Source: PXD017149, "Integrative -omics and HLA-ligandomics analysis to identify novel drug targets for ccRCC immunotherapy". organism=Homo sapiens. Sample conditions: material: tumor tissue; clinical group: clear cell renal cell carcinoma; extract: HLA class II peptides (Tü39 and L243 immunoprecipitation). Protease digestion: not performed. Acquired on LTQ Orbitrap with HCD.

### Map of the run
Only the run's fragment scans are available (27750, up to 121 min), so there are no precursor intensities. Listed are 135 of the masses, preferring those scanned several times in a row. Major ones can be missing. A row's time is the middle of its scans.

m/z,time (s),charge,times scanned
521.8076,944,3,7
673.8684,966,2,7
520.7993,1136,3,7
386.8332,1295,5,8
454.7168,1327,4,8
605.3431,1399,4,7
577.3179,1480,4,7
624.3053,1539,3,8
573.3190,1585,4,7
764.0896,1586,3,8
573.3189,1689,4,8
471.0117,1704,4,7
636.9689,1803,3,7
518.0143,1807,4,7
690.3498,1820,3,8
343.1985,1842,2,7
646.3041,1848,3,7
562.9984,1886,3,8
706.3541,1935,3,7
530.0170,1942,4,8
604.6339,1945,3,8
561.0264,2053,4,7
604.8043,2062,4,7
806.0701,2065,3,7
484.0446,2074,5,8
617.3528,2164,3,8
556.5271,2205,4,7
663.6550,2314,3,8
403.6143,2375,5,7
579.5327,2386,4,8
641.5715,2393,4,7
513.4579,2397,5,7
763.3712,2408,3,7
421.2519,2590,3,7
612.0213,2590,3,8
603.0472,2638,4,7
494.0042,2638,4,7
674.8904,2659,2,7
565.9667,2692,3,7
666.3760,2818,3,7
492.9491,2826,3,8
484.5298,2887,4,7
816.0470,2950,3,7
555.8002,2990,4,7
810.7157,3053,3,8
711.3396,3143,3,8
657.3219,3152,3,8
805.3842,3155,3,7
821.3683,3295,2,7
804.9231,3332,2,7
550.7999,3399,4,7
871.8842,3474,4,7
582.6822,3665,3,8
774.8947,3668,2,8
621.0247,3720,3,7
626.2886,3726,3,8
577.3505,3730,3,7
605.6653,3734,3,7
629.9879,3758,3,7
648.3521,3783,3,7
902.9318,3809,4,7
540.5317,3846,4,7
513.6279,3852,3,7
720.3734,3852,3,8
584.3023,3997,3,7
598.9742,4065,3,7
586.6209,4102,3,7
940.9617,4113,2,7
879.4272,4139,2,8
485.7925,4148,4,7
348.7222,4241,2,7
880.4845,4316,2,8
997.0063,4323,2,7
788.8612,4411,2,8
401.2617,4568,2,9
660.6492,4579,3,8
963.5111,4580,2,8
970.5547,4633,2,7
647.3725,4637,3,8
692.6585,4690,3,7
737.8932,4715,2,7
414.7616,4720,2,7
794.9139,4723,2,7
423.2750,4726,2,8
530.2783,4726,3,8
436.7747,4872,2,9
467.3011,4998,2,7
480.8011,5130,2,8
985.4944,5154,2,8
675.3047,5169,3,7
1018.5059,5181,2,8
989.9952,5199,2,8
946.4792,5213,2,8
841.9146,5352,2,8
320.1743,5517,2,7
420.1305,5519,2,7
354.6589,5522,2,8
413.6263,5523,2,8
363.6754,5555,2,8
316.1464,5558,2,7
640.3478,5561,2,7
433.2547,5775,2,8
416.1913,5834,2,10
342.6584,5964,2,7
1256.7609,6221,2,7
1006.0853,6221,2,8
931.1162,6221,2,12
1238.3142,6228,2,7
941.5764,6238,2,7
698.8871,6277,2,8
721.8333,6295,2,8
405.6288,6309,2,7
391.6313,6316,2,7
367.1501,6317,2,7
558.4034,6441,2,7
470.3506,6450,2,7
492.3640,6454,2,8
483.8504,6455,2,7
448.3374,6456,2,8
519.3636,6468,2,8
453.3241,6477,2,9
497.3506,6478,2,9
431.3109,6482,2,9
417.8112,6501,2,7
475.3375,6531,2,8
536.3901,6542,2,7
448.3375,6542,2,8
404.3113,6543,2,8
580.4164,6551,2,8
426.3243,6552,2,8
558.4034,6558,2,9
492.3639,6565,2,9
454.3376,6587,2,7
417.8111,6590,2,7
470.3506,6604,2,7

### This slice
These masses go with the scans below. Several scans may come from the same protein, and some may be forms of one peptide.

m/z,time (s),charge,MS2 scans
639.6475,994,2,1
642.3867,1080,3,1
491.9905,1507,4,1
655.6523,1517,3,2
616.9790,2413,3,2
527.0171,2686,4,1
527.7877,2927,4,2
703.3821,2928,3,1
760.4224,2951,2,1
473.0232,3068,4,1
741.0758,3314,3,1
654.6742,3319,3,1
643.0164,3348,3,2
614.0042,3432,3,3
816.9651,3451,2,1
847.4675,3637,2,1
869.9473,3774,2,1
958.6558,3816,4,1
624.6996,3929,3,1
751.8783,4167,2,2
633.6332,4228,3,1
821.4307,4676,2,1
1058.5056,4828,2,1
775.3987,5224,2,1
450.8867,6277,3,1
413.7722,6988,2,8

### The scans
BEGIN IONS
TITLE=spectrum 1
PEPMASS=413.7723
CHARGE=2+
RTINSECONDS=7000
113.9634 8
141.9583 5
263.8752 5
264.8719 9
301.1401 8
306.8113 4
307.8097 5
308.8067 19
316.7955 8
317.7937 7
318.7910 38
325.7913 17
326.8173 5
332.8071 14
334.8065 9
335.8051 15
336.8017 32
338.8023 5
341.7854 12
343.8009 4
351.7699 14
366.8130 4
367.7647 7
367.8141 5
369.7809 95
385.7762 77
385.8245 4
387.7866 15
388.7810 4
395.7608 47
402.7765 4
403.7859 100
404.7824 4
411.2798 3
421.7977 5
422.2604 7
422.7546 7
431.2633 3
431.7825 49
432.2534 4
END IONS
Assignment: no confident match

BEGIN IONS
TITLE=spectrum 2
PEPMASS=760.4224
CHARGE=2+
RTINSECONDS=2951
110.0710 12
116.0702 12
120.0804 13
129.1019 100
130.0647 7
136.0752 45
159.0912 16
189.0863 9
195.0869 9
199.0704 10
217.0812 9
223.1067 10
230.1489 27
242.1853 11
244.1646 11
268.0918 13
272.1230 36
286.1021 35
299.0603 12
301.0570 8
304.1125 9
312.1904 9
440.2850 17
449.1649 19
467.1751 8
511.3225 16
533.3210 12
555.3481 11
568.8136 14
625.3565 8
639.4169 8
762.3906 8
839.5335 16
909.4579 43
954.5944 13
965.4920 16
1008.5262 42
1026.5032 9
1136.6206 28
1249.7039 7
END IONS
Assignment: DTSYVSLKAPLTKP
Posterior probability: 99%
Peak identities:
y1	116.07
imm Y	136.08
a2	189.09
b2-H2O	199.07
b2	217.08
y2	244.16
b3-H2O	286.10
b3	304.11
int(PLT)	312.19
y4-H2O	440.29
b4-H2O	449.16
b4	467.18
y5	555.35
y9	954.59
b9	965.49

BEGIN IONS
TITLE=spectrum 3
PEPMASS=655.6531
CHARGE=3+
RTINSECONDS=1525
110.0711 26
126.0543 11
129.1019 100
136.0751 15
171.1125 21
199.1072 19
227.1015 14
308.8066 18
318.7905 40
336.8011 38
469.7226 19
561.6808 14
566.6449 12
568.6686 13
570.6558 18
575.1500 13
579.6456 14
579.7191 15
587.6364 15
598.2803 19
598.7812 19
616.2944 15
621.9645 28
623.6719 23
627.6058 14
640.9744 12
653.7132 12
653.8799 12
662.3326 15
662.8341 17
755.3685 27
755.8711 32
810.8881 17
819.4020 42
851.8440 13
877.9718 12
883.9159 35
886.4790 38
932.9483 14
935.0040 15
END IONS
Assignment: TPEQWKSHRSYSCRVT
Posterior probability: 90%
Peak identities:
imm H	110.07
imm Y	136.08
a2	171.11
b2	199.11
y10²⁺	598.28
y10²⁺+i	598.78
y15³⁺	621.96
y11²⁺	662.33
y11²⁺+i	662.83
y12²⁺	755.37
y12²⁺+i	755.87
y13-NH3²⁺	810.89
y13²⁺	819.40
y14²⁺	883.92

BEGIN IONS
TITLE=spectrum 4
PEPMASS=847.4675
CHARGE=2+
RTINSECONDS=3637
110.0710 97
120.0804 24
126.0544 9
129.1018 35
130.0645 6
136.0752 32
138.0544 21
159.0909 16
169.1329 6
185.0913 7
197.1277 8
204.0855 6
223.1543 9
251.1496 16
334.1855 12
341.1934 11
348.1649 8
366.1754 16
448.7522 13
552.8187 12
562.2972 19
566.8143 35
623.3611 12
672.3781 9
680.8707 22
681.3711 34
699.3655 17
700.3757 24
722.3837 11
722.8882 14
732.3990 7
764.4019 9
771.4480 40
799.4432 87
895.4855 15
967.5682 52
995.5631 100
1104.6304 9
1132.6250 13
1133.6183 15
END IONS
Assignment: SPRYPVVPVHLDTTI
Posterior probability: 99%
Peak identities:
imm H	110.07
imm Y	136.08
int(PV-CO)	169.13
b2	185.09
int(PV)	197.13
int(HL-CO)	223.15
int(HL)	251.15
int(PVH)	334.19
b3	341.19
int(HLD)	366.18
b8²⁺	448.75
int(PVHLD)	562.30
b10²⁺	566.81
b11²⁺	623.36
a6	672.38
b12²⁺	680.87
b12²⁺+i	681.37
y6	699.37
b6	700.38
b13-H2O²⁺	722.38
b13-NH3²⁺	722.89
a7	771.45
b7	799.44
y8	895.49
a9	967.57
b9	995.56
a10	1104.63
b10	1132.63
b10+i	1133.62

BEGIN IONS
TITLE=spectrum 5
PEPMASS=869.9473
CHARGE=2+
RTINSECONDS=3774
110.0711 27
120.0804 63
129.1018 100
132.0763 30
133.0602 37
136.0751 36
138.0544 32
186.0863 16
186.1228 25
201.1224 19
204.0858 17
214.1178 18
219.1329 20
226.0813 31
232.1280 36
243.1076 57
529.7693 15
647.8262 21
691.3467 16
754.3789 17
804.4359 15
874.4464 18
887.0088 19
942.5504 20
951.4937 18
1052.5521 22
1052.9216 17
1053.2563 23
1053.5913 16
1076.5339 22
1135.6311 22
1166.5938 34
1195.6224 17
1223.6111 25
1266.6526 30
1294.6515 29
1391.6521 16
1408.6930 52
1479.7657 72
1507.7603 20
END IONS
Assignment: NQNTFLRTTFANVVN
Posterior probability: 99%
Peak identities:
imm F	120.08
y1	133.06
int(AN)	186.09
y2-H2O	214.12
b2-NH3	226.08
y2	232.13
b2	243.11
b9-H2O²⁺	529.77
b11²⁺	647.83
b13²⁺	754.38
b7	874.45
b9	1076.53
a10	1195.62
b10	1223.61
a11	1266.65
b11	1294.65
b12-NH3	1391.65
b12	1408.69
y13-NH3	1479.77
b13	1507.76

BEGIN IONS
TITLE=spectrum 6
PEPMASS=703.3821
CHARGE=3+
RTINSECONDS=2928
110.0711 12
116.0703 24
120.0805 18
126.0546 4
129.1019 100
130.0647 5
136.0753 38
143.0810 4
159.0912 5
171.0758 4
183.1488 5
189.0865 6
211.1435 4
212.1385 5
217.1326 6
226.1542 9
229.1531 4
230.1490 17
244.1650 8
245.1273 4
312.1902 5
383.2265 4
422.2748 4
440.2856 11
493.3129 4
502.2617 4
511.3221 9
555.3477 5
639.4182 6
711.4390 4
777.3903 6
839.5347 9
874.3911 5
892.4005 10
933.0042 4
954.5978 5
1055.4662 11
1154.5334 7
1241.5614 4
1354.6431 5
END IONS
Compared with scan 2, this peptide measures about 588.29 Da heavier. The peaks in common include scan 2's y1, y2, y5 and y9. Moved by the same mass: that scan's b3 to 892.40 (b8 here), b4 to 1055.47 (b9 here).
Assignment: FPKESDTSYVSLKAPLTKP
Posterior probability: 99%
Peak identities:
y1	116.07
imm F	120.08
imm Y	136.08
int(TS-H2O)	171.08
int(PL-CO)	183.15
int(TS)	189.09
int(PL)	211.14
int(TK-H2O)	212.14
a2	217.13
y2-H2O	226.15
int(TK)	230.15
y2	244.17
b2	245.13
int(PLT)	312.19
int(APLT)	383.23
y4-H2O	440.29
b4	502.26
y5	555.35
b14²⁺	777.39
b8-H2O	874.39
b8	892.40
y9	954.60
b9	1055.47
b10	1154.53
b11	1241.56
b12	1354.64

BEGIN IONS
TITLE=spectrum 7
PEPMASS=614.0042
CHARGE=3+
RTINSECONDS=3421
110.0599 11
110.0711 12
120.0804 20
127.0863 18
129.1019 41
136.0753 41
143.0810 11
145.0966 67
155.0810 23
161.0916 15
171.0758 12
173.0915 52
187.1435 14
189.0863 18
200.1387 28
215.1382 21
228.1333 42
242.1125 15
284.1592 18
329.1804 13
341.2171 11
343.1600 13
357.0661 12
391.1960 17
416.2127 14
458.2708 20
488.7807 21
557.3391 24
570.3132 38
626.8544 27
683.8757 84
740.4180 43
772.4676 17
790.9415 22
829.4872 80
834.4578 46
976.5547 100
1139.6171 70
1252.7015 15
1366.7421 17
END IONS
Assignment: ATSTINLYFGSKVRSPV
Posterior probability: 99%
Peak identities:
imm F	120.08
imm Y	136.08
a2	145.10
b2-H2O	155.08
int(TS-CO)	161.09
int(TS-H2O)	171.08
b2	173.09
int(TS)	189.09
int(IN-CO)	200.14
y2	215.14
int(IN)	228.13
b3-H2O	242.11
y3-H2O	284.16
int(TIN)	329.18
int(INL)	341.22
b4-H2O	343.16
int(NLY)	391.20
int(STIN)	416.21
y4	458.27
y9²⁺	488.78
y5	557.34
y10²⁺	570.31
y11²⁺	626.85
y12²⁺	683.88
y13²⁺	740.42
y7	772.47
y14²⁺	790.94
y8	829.49
y15²⁺	834.46
y9	976.55
y10	1139.62
y11	1252.70
y12	1366.74

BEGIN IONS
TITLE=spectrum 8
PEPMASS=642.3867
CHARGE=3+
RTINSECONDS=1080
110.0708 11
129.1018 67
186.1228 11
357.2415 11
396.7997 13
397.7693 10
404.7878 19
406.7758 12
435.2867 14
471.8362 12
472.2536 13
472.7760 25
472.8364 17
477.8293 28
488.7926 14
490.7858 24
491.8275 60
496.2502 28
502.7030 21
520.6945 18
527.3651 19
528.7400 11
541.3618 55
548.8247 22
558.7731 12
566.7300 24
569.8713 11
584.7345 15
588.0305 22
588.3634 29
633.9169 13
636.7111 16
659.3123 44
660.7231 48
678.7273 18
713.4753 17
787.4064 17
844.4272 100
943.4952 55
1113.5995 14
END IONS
Assignment: AKRTKKVGIVGKYGTRY
Posterior probability: 99%
Peak identities:
int(GK)	186.12
b6²⁺	357.24
b7-H2O²⁺	397.77
b7²⁺	406.78
b8²⁺	435.29
y8²⁺	472.25
b9²⁺	491.83
y4	496.25
b10²⁺	541.36
b11²⁺	569.87
b12²⁺	633.92
parent-NH3³⁺	636.71
y5	659.31
b6	713.48
y6	787.41
y7	844.43
y8	943.50
y10	1113.60

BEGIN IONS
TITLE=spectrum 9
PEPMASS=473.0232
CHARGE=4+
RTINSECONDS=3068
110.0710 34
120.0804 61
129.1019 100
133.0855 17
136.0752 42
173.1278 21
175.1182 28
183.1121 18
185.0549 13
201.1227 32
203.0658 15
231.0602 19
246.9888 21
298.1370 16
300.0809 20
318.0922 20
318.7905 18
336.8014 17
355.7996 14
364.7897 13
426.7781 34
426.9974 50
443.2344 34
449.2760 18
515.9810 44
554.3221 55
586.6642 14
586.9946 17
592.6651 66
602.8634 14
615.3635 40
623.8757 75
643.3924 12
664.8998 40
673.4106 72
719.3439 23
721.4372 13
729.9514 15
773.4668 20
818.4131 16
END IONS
Assignment: LDDSLVSIFGNRRLKR
Posterior probability: 90%
Peak identities:
imm F	120.08
y1	175.12
int(DS-H2O)	185.05
a2	201.12
int(DS)	203.07
int(DD)	231.06
int(DDS-H2O)	300.08
int(DDS)	318.09
y11³⁺	449.28
y13³⁺	515.98
y14³⁺	554.32
y15³⁺	592.67
y10-NH3²⁺	615.36
y10²⁺	623.88
y11-NH3²⁺	664.90
y11²⁺	673.41
y12-NH3²⁺	721.44
y12²⁺	729.95
y13²⁺	773.47

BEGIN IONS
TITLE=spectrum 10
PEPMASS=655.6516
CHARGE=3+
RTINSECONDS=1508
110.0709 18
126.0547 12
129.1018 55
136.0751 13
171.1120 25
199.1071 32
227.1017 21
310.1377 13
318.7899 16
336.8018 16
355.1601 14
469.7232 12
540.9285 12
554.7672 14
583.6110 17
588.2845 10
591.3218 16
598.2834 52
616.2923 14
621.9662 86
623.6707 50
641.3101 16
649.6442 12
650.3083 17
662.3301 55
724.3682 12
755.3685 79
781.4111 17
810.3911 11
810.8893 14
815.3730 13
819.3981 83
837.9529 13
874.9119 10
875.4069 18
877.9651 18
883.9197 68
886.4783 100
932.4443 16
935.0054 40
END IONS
The same precursor as scan 3 and at about the same time. Shared peaks include that scan's b2, y10²⁺, y11²⁺, y12²⁺, y13²⁺, y14²⁺ and y15³⁺.
Assignment: TPEQWKSHRSYSCRVT
Posterior probability: 99%
Peak identities:
imm H	110.07
imm Y	136.08
a2	171.11
b2	199.11
int(PE)	227.10
b3-H2O	310.14
int(PEQ)	355.16
y9²⁺	554.77
y10²⁺	598.28
y15³⁺	621.97
parent-H2O³⁺	649.64
y11²⁺	662.33
y12²⁺	755.37
y13-H2O²⁺	810.39
y13-NH3²⁺	810.89
y7	815.37
y13²⁺	819.40
y14-H2O²⁺	874.91
y14-NH3²⁺	875.41
y14²⁺	883.92
y15²⁺	932.44

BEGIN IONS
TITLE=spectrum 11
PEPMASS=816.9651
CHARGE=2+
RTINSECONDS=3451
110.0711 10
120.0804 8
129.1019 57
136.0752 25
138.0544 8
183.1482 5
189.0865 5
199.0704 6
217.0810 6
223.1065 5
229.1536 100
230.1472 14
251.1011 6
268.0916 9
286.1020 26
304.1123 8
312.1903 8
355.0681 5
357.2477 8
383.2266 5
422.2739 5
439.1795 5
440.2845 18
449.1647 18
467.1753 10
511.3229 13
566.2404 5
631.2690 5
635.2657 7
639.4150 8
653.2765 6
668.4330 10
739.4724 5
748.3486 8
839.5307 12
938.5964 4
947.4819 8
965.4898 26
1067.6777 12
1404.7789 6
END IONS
Compared with scan 2, this peptide measures about 113.09 Da heavier. Recurring here: scan 2's b2, b3, b4 and b9. Shifted by that mass: scan 2's y1 to 229.15 (y2 here), y2 to 357.25 (y3 here), y5 to 668.43 (y6 here), y9 to 1067.68 (y10 here).
Assignment: DTSYVSLKAPLTKPL
Posterior probability: 99%
Peak identities:
imm Y	136.08
a2	189.09
b2-H2O	199.07
b2	217.08
int(SY-CO)	223.11
y2	229.15
int(TK)	230.15
int(SY)	251.10
b3-H2O	286.10
b3	304.11
int(PLT)	312.19
y3	357.25
int(APLT)	383.23
a4	439.18
y4-H2O	440.28
b4-H2O	449.16
b4	467.18
b5	566.24
b6-H2O	635.27
b6	653.28
y6	668.43
y7	739.47
b7-H2O	748.35
b9-H2O	947.48
b9	965.49
y10	1067.68
b13	1404.78

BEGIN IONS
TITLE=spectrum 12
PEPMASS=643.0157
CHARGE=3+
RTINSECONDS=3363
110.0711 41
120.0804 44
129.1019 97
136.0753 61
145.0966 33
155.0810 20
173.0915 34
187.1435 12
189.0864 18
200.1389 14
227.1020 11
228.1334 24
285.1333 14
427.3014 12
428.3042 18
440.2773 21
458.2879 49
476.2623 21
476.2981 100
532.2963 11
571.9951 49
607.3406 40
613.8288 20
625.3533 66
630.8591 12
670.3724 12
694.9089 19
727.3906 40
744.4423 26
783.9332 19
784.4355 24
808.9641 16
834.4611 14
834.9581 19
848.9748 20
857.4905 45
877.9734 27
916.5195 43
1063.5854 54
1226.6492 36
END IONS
Against scan 7, the neutral mass is about 87.03 Da heavier. The peaks in common include that scan's b2. Moved by the same mass, divided by the ion's charge: scan 7's y8 to 916.52 (y9 here), y9 to 1063.59 (y10 here), y9²⁺ to 532.30 (y10²⁺ here), y10 to 1226.65 (y11 here), y10²⁺ to 613.83 (y11²⁺ here).
Assignment: ATSTINLYFGSKVRSPVS
Posterior probability: 90%
Peak identities:
imm F	120.08
imm Y	136.08
a2	145.10
b2-H2O	155.08
b2	173.09
y10²⁺	532.30
y11²⁺	613.83
y12²⁺	670.37
y13²⁺	727.39
y14²⁺	783.93
y14²⁺+i	784.44
y15²⁺	834.46
y15²⁺+i	834.96
y16²⁺	877.97
y9	916.52
y10	1063.59
y11	1226.65

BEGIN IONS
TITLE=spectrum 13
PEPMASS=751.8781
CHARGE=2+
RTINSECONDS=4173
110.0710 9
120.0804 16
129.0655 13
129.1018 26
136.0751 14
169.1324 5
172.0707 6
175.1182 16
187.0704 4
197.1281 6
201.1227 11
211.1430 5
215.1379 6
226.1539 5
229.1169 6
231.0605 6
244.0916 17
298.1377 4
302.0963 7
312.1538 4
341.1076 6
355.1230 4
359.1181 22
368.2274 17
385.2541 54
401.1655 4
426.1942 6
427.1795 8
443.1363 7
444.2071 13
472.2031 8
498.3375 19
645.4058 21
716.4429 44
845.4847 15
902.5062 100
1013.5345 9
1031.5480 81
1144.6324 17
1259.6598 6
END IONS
Assignment: GADDLEGEAFLPLR
Posterior probability: 99%
Peak identities:
imm F	120.08
b2	129.07
y1	175.12
int(AD)	187.07
int(DL-CO)	201.12
int(LP)	211.14
int(DL)	229.12
int(DD)	231.06
b3	244.09
int(ADD)	302.10
b4-H2O	341.11
b4	359.12
y3-NH3	368.23
y3	385.25
a5	444.21
b5	472.20
y4	498.34
y5	645.41
y6	716.44
y7	845.48
y8	902.51
y9-H2O	1013.53
y9	1031.55
y10	1144.63
y11	1259.66

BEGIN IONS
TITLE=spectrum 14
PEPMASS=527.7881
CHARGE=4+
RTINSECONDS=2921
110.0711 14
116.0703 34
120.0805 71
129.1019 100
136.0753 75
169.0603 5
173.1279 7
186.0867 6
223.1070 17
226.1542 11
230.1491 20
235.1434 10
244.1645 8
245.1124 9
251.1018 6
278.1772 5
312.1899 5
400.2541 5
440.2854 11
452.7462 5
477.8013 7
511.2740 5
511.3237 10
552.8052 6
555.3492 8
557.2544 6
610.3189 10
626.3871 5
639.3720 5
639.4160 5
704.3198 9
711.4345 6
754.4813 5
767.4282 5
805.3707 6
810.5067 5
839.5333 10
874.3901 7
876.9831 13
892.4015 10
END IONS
The same neutral mass as scan 6, at another charge and at about the same time. Recurring here: scan 6's b8, y1, y2 and y5.
Assignment: FPKESDTSYVSLKAPLTKP
Posterior probability: 99%
Peak identities:
y1	116.07
imm F	120.08
imm Y	136.08
int(SY-CO)	223.11
y2-H2O	226.15
int(TK)	230.15
y2	244.16
int(SY)	251.10
y5²⁺	278.18
int(PLT)	312.19
int(SLKA)	400.25
y4-H2O	440.29
y9²⁺	477.80
y5	555.35
int(PKESD)	557.25
y6	626.39
b6	704.32
y7	754.48
b7	805.37
b8-H2O	874.39
b8	892.40

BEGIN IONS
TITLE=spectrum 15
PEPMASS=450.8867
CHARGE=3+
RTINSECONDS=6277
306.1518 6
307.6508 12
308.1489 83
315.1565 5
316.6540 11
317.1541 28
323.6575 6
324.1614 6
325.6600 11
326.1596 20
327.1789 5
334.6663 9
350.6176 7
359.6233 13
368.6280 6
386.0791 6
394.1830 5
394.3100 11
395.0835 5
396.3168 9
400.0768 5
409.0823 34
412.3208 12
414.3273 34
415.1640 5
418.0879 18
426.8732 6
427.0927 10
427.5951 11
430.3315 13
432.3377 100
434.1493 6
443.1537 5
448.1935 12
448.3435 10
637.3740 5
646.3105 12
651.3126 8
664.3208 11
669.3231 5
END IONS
Assignment: no confident match

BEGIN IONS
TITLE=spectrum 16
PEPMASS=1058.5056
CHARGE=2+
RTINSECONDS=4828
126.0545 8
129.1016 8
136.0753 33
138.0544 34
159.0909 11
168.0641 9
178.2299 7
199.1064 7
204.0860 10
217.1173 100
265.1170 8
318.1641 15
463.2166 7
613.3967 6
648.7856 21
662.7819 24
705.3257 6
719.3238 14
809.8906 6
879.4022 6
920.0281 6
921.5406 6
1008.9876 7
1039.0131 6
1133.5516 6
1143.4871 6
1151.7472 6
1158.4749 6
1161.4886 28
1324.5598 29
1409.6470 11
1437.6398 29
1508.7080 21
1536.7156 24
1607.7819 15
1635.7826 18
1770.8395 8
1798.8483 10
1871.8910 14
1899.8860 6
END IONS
Assignment: WDNEMRVTEYLVVYTPT
Posterior probability: 90%
Peak identities:
imm Y	136.08
imm W	159.09
y2-H2O	199.11
y2	217.12
int(YT)	265.12
y3	318.16
y4-H2O	463.22
b10²⁺	662.78
b11²⁺	719.32
b9-H2O	1143.49
b9	1161.49
b10	1324.56
a11	1409.65
b11	1437.64
a12	1508.71
b12	1536.72
a13	1607.78
b13	1635.78
a14	1770.84
b14	1798.85
a15	1871.89
b15	1899.89

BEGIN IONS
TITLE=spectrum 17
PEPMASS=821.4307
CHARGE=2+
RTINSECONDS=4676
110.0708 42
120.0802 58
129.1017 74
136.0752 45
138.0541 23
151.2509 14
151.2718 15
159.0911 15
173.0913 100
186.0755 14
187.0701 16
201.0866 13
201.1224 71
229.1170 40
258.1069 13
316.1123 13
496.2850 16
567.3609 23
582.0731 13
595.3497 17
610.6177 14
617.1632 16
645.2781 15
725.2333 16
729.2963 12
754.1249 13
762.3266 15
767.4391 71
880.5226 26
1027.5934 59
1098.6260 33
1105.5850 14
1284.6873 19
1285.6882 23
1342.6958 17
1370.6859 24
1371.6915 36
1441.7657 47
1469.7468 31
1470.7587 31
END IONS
Assignment: DLEGEAFLPLREVPG
Posterior probability: 99%
Peak identities:
imm F	120.08
y2	173.09
int(EG)	187.07
int(EA)	201.09
a2	201.12
b2	229.12
int(GEA)	258.11
int(EGE)	316.11
int(PLRE)	496.29
int(PLREV)	595.35
b7	762.33
y7	767.44
y8	880.52
y9	1027.59
y10	1098.63
y12	1284.69
y12+i	1285.69
a12	1342.70
b12	1370.69
b12+i	1371.69
a13	1441.77
b13	1469.75
b13+i	1470.76

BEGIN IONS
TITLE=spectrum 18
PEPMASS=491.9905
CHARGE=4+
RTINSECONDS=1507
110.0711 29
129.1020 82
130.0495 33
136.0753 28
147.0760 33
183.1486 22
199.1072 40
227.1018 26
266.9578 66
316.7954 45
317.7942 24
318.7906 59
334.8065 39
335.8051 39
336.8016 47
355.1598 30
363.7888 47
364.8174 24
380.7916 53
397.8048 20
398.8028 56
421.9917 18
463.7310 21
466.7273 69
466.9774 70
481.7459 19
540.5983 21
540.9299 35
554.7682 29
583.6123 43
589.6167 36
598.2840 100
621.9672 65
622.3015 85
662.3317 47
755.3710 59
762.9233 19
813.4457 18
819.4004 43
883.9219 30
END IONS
Same neutral mass as scan 10, at another charge and at about the same time. Recurring here: scan 10's b2, y9²⁺, y10²⁺, y11²⁺, y12²⁺, y13²⁺, y14²⁺ and y15³⁺.
Assignment: TPEQWKSHRSYSCRVT
Posterior probability: 90%
Peak identities:
imm H	110.07
imm Y	136.08
b2	199.11
int(PEQ)	355.16
y15⁴⁺	466.73
y15⁴⁺+i	466.98
y9²⁺	554.77
y14³⁺	589.62
y10²⁺	598.28
y15³⁺	621.97
y15³⁺+i	622.30
y11²⁺	662.33
y12²⁺	755.37
y13²⁺	819.40
y14²⁺	883.92

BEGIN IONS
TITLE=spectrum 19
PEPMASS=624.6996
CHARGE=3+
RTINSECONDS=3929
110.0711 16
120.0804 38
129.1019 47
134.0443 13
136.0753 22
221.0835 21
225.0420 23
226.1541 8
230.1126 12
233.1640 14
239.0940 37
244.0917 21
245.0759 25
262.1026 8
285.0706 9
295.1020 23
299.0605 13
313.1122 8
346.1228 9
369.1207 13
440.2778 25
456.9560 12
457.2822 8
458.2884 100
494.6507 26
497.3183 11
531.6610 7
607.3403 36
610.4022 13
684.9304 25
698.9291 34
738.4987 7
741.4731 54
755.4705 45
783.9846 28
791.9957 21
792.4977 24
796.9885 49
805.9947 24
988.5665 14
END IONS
Assignment: LRNLIKQIRNFLTQD
Posterior probability: 99%
Peak identities:
imm F	120.08
y1	134.04
y2-H2O	244.09
y2-NH3	245.08
y2	262.10
y3-NH3	346.12
b4	497.32
b5	610.40
b11²⁺	698.93
b6	738.50
b12²⁺	755.47
b13-H2O²⁺	796.99
b13²⁺	805.99

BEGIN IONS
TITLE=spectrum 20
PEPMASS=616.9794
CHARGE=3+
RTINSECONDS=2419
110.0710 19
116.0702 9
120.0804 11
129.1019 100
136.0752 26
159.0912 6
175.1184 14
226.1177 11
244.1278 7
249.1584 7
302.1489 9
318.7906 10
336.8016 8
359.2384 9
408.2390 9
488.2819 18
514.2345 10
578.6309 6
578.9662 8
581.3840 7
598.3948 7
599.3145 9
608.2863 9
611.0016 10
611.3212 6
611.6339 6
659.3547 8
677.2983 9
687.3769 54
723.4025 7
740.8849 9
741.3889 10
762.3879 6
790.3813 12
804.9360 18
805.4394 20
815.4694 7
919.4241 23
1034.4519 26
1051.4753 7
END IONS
Assignment: DNQRYLEDKAQELAR
Posterior probability: 99%
Peak identities:
imm Y	136.08
y1	175.12
int(DK)	244.13
y3	359.24
y7²⁺	408.24
y4	488.28
b4	514.23
y14³⁺	578.63
y14³⁺+i	578.97
y5-NH3	599.31
b10-H2O²⁺	608.29
b5	677.30
y6	687.38
a6	762.39
b6	790.38
y7	815.47
b7	919.42
b8	1034.45

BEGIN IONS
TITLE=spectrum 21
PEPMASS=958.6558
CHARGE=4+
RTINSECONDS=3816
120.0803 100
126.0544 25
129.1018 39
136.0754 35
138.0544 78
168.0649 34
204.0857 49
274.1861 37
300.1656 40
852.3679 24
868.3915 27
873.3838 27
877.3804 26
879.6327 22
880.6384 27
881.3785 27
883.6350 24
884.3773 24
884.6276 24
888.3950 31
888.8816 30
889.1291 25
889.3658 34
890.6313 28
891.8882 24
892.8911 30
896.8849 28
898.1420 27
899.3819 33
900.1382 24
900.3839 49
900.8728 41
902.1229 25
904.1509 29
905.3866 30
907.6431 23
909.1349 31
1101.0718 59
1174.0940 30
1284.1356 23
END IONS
Assignment: none found

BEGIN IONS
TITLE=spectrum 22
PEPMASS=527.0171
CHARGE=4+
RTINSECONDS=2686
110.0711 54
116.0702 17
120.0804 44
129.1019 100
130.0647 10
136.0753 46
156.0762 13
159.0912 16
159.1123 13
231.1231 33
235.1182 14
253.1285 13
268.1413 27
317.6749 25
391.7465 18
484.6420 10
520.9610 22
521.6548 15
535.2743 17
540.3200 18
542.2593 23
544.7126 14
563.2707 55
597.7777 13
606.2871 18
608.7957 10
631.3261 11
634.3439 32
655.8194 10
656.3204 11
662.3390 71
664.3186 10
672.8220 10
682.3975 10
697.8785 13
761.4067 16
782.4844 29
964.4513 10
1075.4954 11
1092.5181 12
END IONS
Assignment: GRWYVVQTNYDRWKHP
Posterior probability: 90%
Peak identities:
imm H	110.07
y1	116.07
imm Y	136.08
imm W	159.09
y2-H2O	235.12
y2	253.13
a4	535.27
b4	563.27
y9²⁺	608.80
a5	634.34
b5	662.34
y10²⁺	672.82
b6	761.41

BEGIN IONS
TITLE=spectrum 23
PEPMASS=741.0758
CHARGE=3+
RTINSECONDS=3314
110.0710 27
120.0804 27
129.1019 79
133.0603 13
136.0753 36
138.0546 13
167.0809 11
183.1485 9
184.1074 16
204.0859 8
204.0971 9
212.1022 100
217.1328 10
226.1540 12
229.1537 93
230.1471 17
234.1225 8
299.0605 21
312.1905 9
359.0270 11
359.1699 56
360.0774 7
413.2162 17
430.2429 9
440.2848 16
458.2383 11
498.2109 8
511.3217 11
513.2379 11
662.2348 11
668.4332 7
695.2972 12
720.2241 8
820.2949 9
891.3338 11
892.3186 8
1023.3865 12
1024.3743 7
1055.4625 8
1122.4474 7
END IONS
Against scan 6, the neutral mass is about 113.08 Da heavier. Recurring here: that scan's b9. Shifted by that mass: that scan's y1 to 229.15 (y2 here), y5 to 668.43 (y6 here).
Assignment: FPKESDTSYVSLKAPLTKPL
Posterior probability: 60%
Other candidates: other - 40%
Peak identities:
imm F	120.08
imm Y	136.08
a2	217.13
y2	229.15
int(PLT)	312.19
y4-H2O	440.28
y6	668.43
b9	1055.46

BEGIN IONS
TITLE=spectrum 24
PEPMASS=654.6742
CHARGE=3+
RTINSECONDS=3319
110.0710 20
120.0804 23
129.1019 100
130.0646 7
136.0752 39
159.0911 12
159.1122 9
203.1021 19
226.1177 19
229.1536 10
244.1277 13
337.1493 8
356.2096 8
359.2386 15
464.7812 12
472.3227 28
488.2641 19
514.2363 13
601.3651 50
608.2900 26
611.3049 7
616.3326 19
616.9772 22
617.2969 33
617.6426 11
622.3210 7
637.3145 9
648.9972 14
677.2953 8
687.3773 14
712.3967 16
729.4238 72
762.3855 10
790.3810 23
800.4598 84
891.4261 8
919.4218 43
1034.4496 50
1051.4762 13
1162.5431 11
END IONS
Relative to scan 20, this peptide measures about 113.08 Da heavier. Recurring here: scan 20's b4, b5, b6, b7 and b8. Moved by the same mass, divided by the ion's charge: that scan's y3 to 472.32 (y4 here), y4 to 601.37 (y5 here), y6 to 800.46 (y7 here), y7²⁺ to 464.78 (y8²⁺ here), y14³⁺ to 616.33 (y15³⁺ here).
Assignment: DNQRYLEDKAQELARL
Posterior probability: 99%
Peak identities:
imm Y	136.08
int(DK)	244.13
y6-H2O²⁺	356.21
y3	359.24
y8²⁺	464.78
y4	472.32
b4	514.24
y5	601.37
b10-H2O²⁺	608.29
y15³⁺	616.33
b10²⁺	617.30
parent-NH3³⁺	649.00
b5	677.30
y6-NH3	712.40
y6	729.42
a6	762.39
b6	790.38
y7	800.46
a7	891.43
b7	919.42
b8	1034.45
b9	1162.54

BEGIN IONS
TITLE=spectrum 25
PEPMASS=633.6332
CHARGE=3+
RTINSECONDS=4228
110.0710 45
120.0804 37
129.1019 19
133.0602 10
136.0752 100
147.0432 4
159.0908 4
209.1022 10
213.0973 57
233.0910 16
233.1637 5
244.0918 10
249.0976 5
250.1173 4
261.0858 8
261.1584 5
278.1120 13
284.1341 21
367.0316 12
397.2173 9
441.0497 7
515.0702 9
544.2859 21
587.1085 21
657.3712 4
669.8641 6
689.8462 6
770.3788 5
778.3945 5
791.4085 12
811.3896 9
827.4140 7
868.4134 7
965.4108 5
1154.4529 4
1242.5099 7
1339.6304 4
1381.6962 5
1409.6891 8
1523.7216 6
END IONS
Assignment: YNNEFRSMEAIFLAHG
Posterior probability: 99%
Peak identities:
imm H	110.07
imm F	120.08
imm Y	136.08
int(AH)	209.10
y2	213.10
int(IF-CO)	233.16
int(NE)	244.09
a2	250.12
b2-NH3	261.09
int(IF)	261.16
b2	278.11
y3	284.13
y4	397.22
y5	544.29
y6	657.37
y12²⁺	689.85
y14²⁺	811.39
y15²⁺	868.41
b9-NH3	1154.45
b10	1242.51

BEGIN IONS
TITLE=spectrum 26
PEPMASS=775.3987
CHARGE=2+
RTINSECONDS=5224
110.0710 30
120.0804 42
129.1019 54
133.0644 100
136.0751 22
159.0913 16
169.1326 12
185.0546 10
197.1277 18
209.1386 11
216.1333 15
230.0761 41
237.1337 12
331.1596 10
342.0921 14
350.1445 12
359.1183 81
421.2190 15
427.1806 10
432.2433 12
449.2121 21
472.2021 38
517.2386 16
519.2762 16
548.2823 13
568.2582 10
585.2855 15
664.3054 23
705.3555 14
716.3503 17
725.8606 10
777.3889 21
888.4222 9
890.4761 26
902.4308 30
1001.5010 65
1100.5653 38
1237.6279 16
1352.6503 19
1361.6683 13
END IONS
Assignment: DNEILIFWSKDIG
Posterior probability: 99%
Peak identities:
imm F	120.08
imm W	159.09
b2	230.08
int(SKD)	331.16
b3-NH3	342.09
b3	359.12
y4	432.24
b4	472.20
int(WSKD)	517.24
y5	519.28
b5-NH3	568.26
b5	585.29
y6	705.36
b11	1361.67

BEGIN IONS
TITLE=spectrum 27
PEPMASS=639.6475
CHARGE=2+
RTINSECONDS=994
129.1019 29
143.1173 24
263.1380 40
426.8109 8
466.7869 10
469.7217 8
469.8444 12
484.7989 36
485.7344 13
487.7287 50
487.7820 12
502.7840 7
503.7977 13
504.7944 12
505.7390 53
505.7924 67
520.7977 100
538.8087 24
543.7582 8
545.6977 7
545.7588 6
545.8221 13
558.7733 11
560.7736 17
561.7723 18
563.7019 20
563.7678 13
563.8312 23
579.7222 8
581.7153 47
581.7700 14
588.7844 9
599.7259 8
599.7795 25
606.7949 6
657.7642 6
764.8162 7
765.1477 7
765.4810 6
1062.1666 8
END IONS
Assignment: not identified

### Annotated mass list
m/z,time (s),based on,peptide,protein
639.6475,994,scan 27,unlabelled,-
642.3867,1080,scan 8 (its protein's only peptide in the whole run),AKRTKKVGIVGKYGTRY,RPL37A (rests on one peptide)
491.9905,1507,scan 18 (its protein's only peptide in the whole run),TPEQWKSHRSYSCRVT,IGLC7 (rests on one peptide)
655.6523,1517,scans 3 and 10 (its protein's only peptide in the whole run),TPEQWKSHRSYSCRVT,IGLC7 (rests on one peptide)
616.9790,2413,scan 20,DNQRYLEDKAQELAR,LAMB1
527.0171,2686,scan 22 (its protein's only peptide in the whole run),GRWYVVQTNYDRWKHP,ASAH1 (rests on one peptide)
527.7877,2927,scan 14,FPKESDTSYVSLKAPLTKP,CRP
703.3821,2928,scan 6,FPKESDTSYVSLKAPLTKP,CRP
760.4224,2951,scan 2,DTSYVSLKAPLTKP,CRP
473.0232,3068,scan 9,LDDSLVSIFGNRRLKR,PRDX5
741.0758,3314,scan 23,FPKESDTSYVSLKAPLTKPL (uncertain),"CRP, if the peptide is right"
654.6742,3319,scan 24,DNQRYLEDKAQELARL,LAMB1
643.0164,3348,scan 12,ATSTINLYFGSKVRSPVS,GGT1 (or a close relative)
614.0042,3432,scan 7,ATSTINLYFGSKVRSPV,GGT1 (or a close relative)
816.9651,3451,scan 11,DTSYVSLKAPLTKPL,CRP
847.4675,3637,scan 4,SPRYPVVPVHLDTTI,RNASE3
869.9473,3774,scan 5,NQNTFLRTTFANVVN,RNASE3
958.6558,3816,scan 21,unlabelled,-
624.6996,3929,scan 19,LRNLIKQIRNFLTQD,LAMB1
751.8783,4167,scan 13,GADDLEGEAFLPLR,UNC13D
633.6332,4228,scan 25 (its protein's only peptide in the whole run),YNNEFRSMEAIFLAHG,ENPP3 (rests on one peptide)
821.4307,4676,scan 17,DLEGEAFLPLREVPG,UNC13D
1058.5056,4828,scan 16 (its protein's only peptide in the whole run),WDNEMRVTEYLVVYTPT,TNC (rests on one peptide)
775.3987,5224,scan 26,DNEILIFWSKDIG,CRP
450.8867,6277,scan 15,unlabelled,-
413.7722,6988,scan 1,unlabelled,-

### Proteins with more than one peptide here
- Scans 2, 6, 11, 14 and 26: 4 peptides of C-reactive protein (CRP, P02741). These scans cover residues 29-48 and 78-90 of its 224 residues. Scan 23 may belong here too.
- Scans 4 and 5: 2 peptides of Eosinophil cationic protein (RNASE3, P12724). These scans cover residues 66-80 and 146-160 of its 160 residues.
- Scans 7 and 12: 2 peptides of Glutathione hydrolase 1 proenzyme (GGT1, P19440). These scans cover residues 396-413 of its 569 residues. Each could also come from a close relative.
- Scans 13 and 17: 2 peptides of Protein unc-13 homolog D (UNC13D, Q70J99). These scans cover residues 1010-1027 of its 1090 residues.
- Scans 19, 20 and 24: 3 peptides of Laminin subunit beta-1 (LAMB1, P07942). These scans cover residues 1500-1514 and 1749-1764 of its 1786 residues.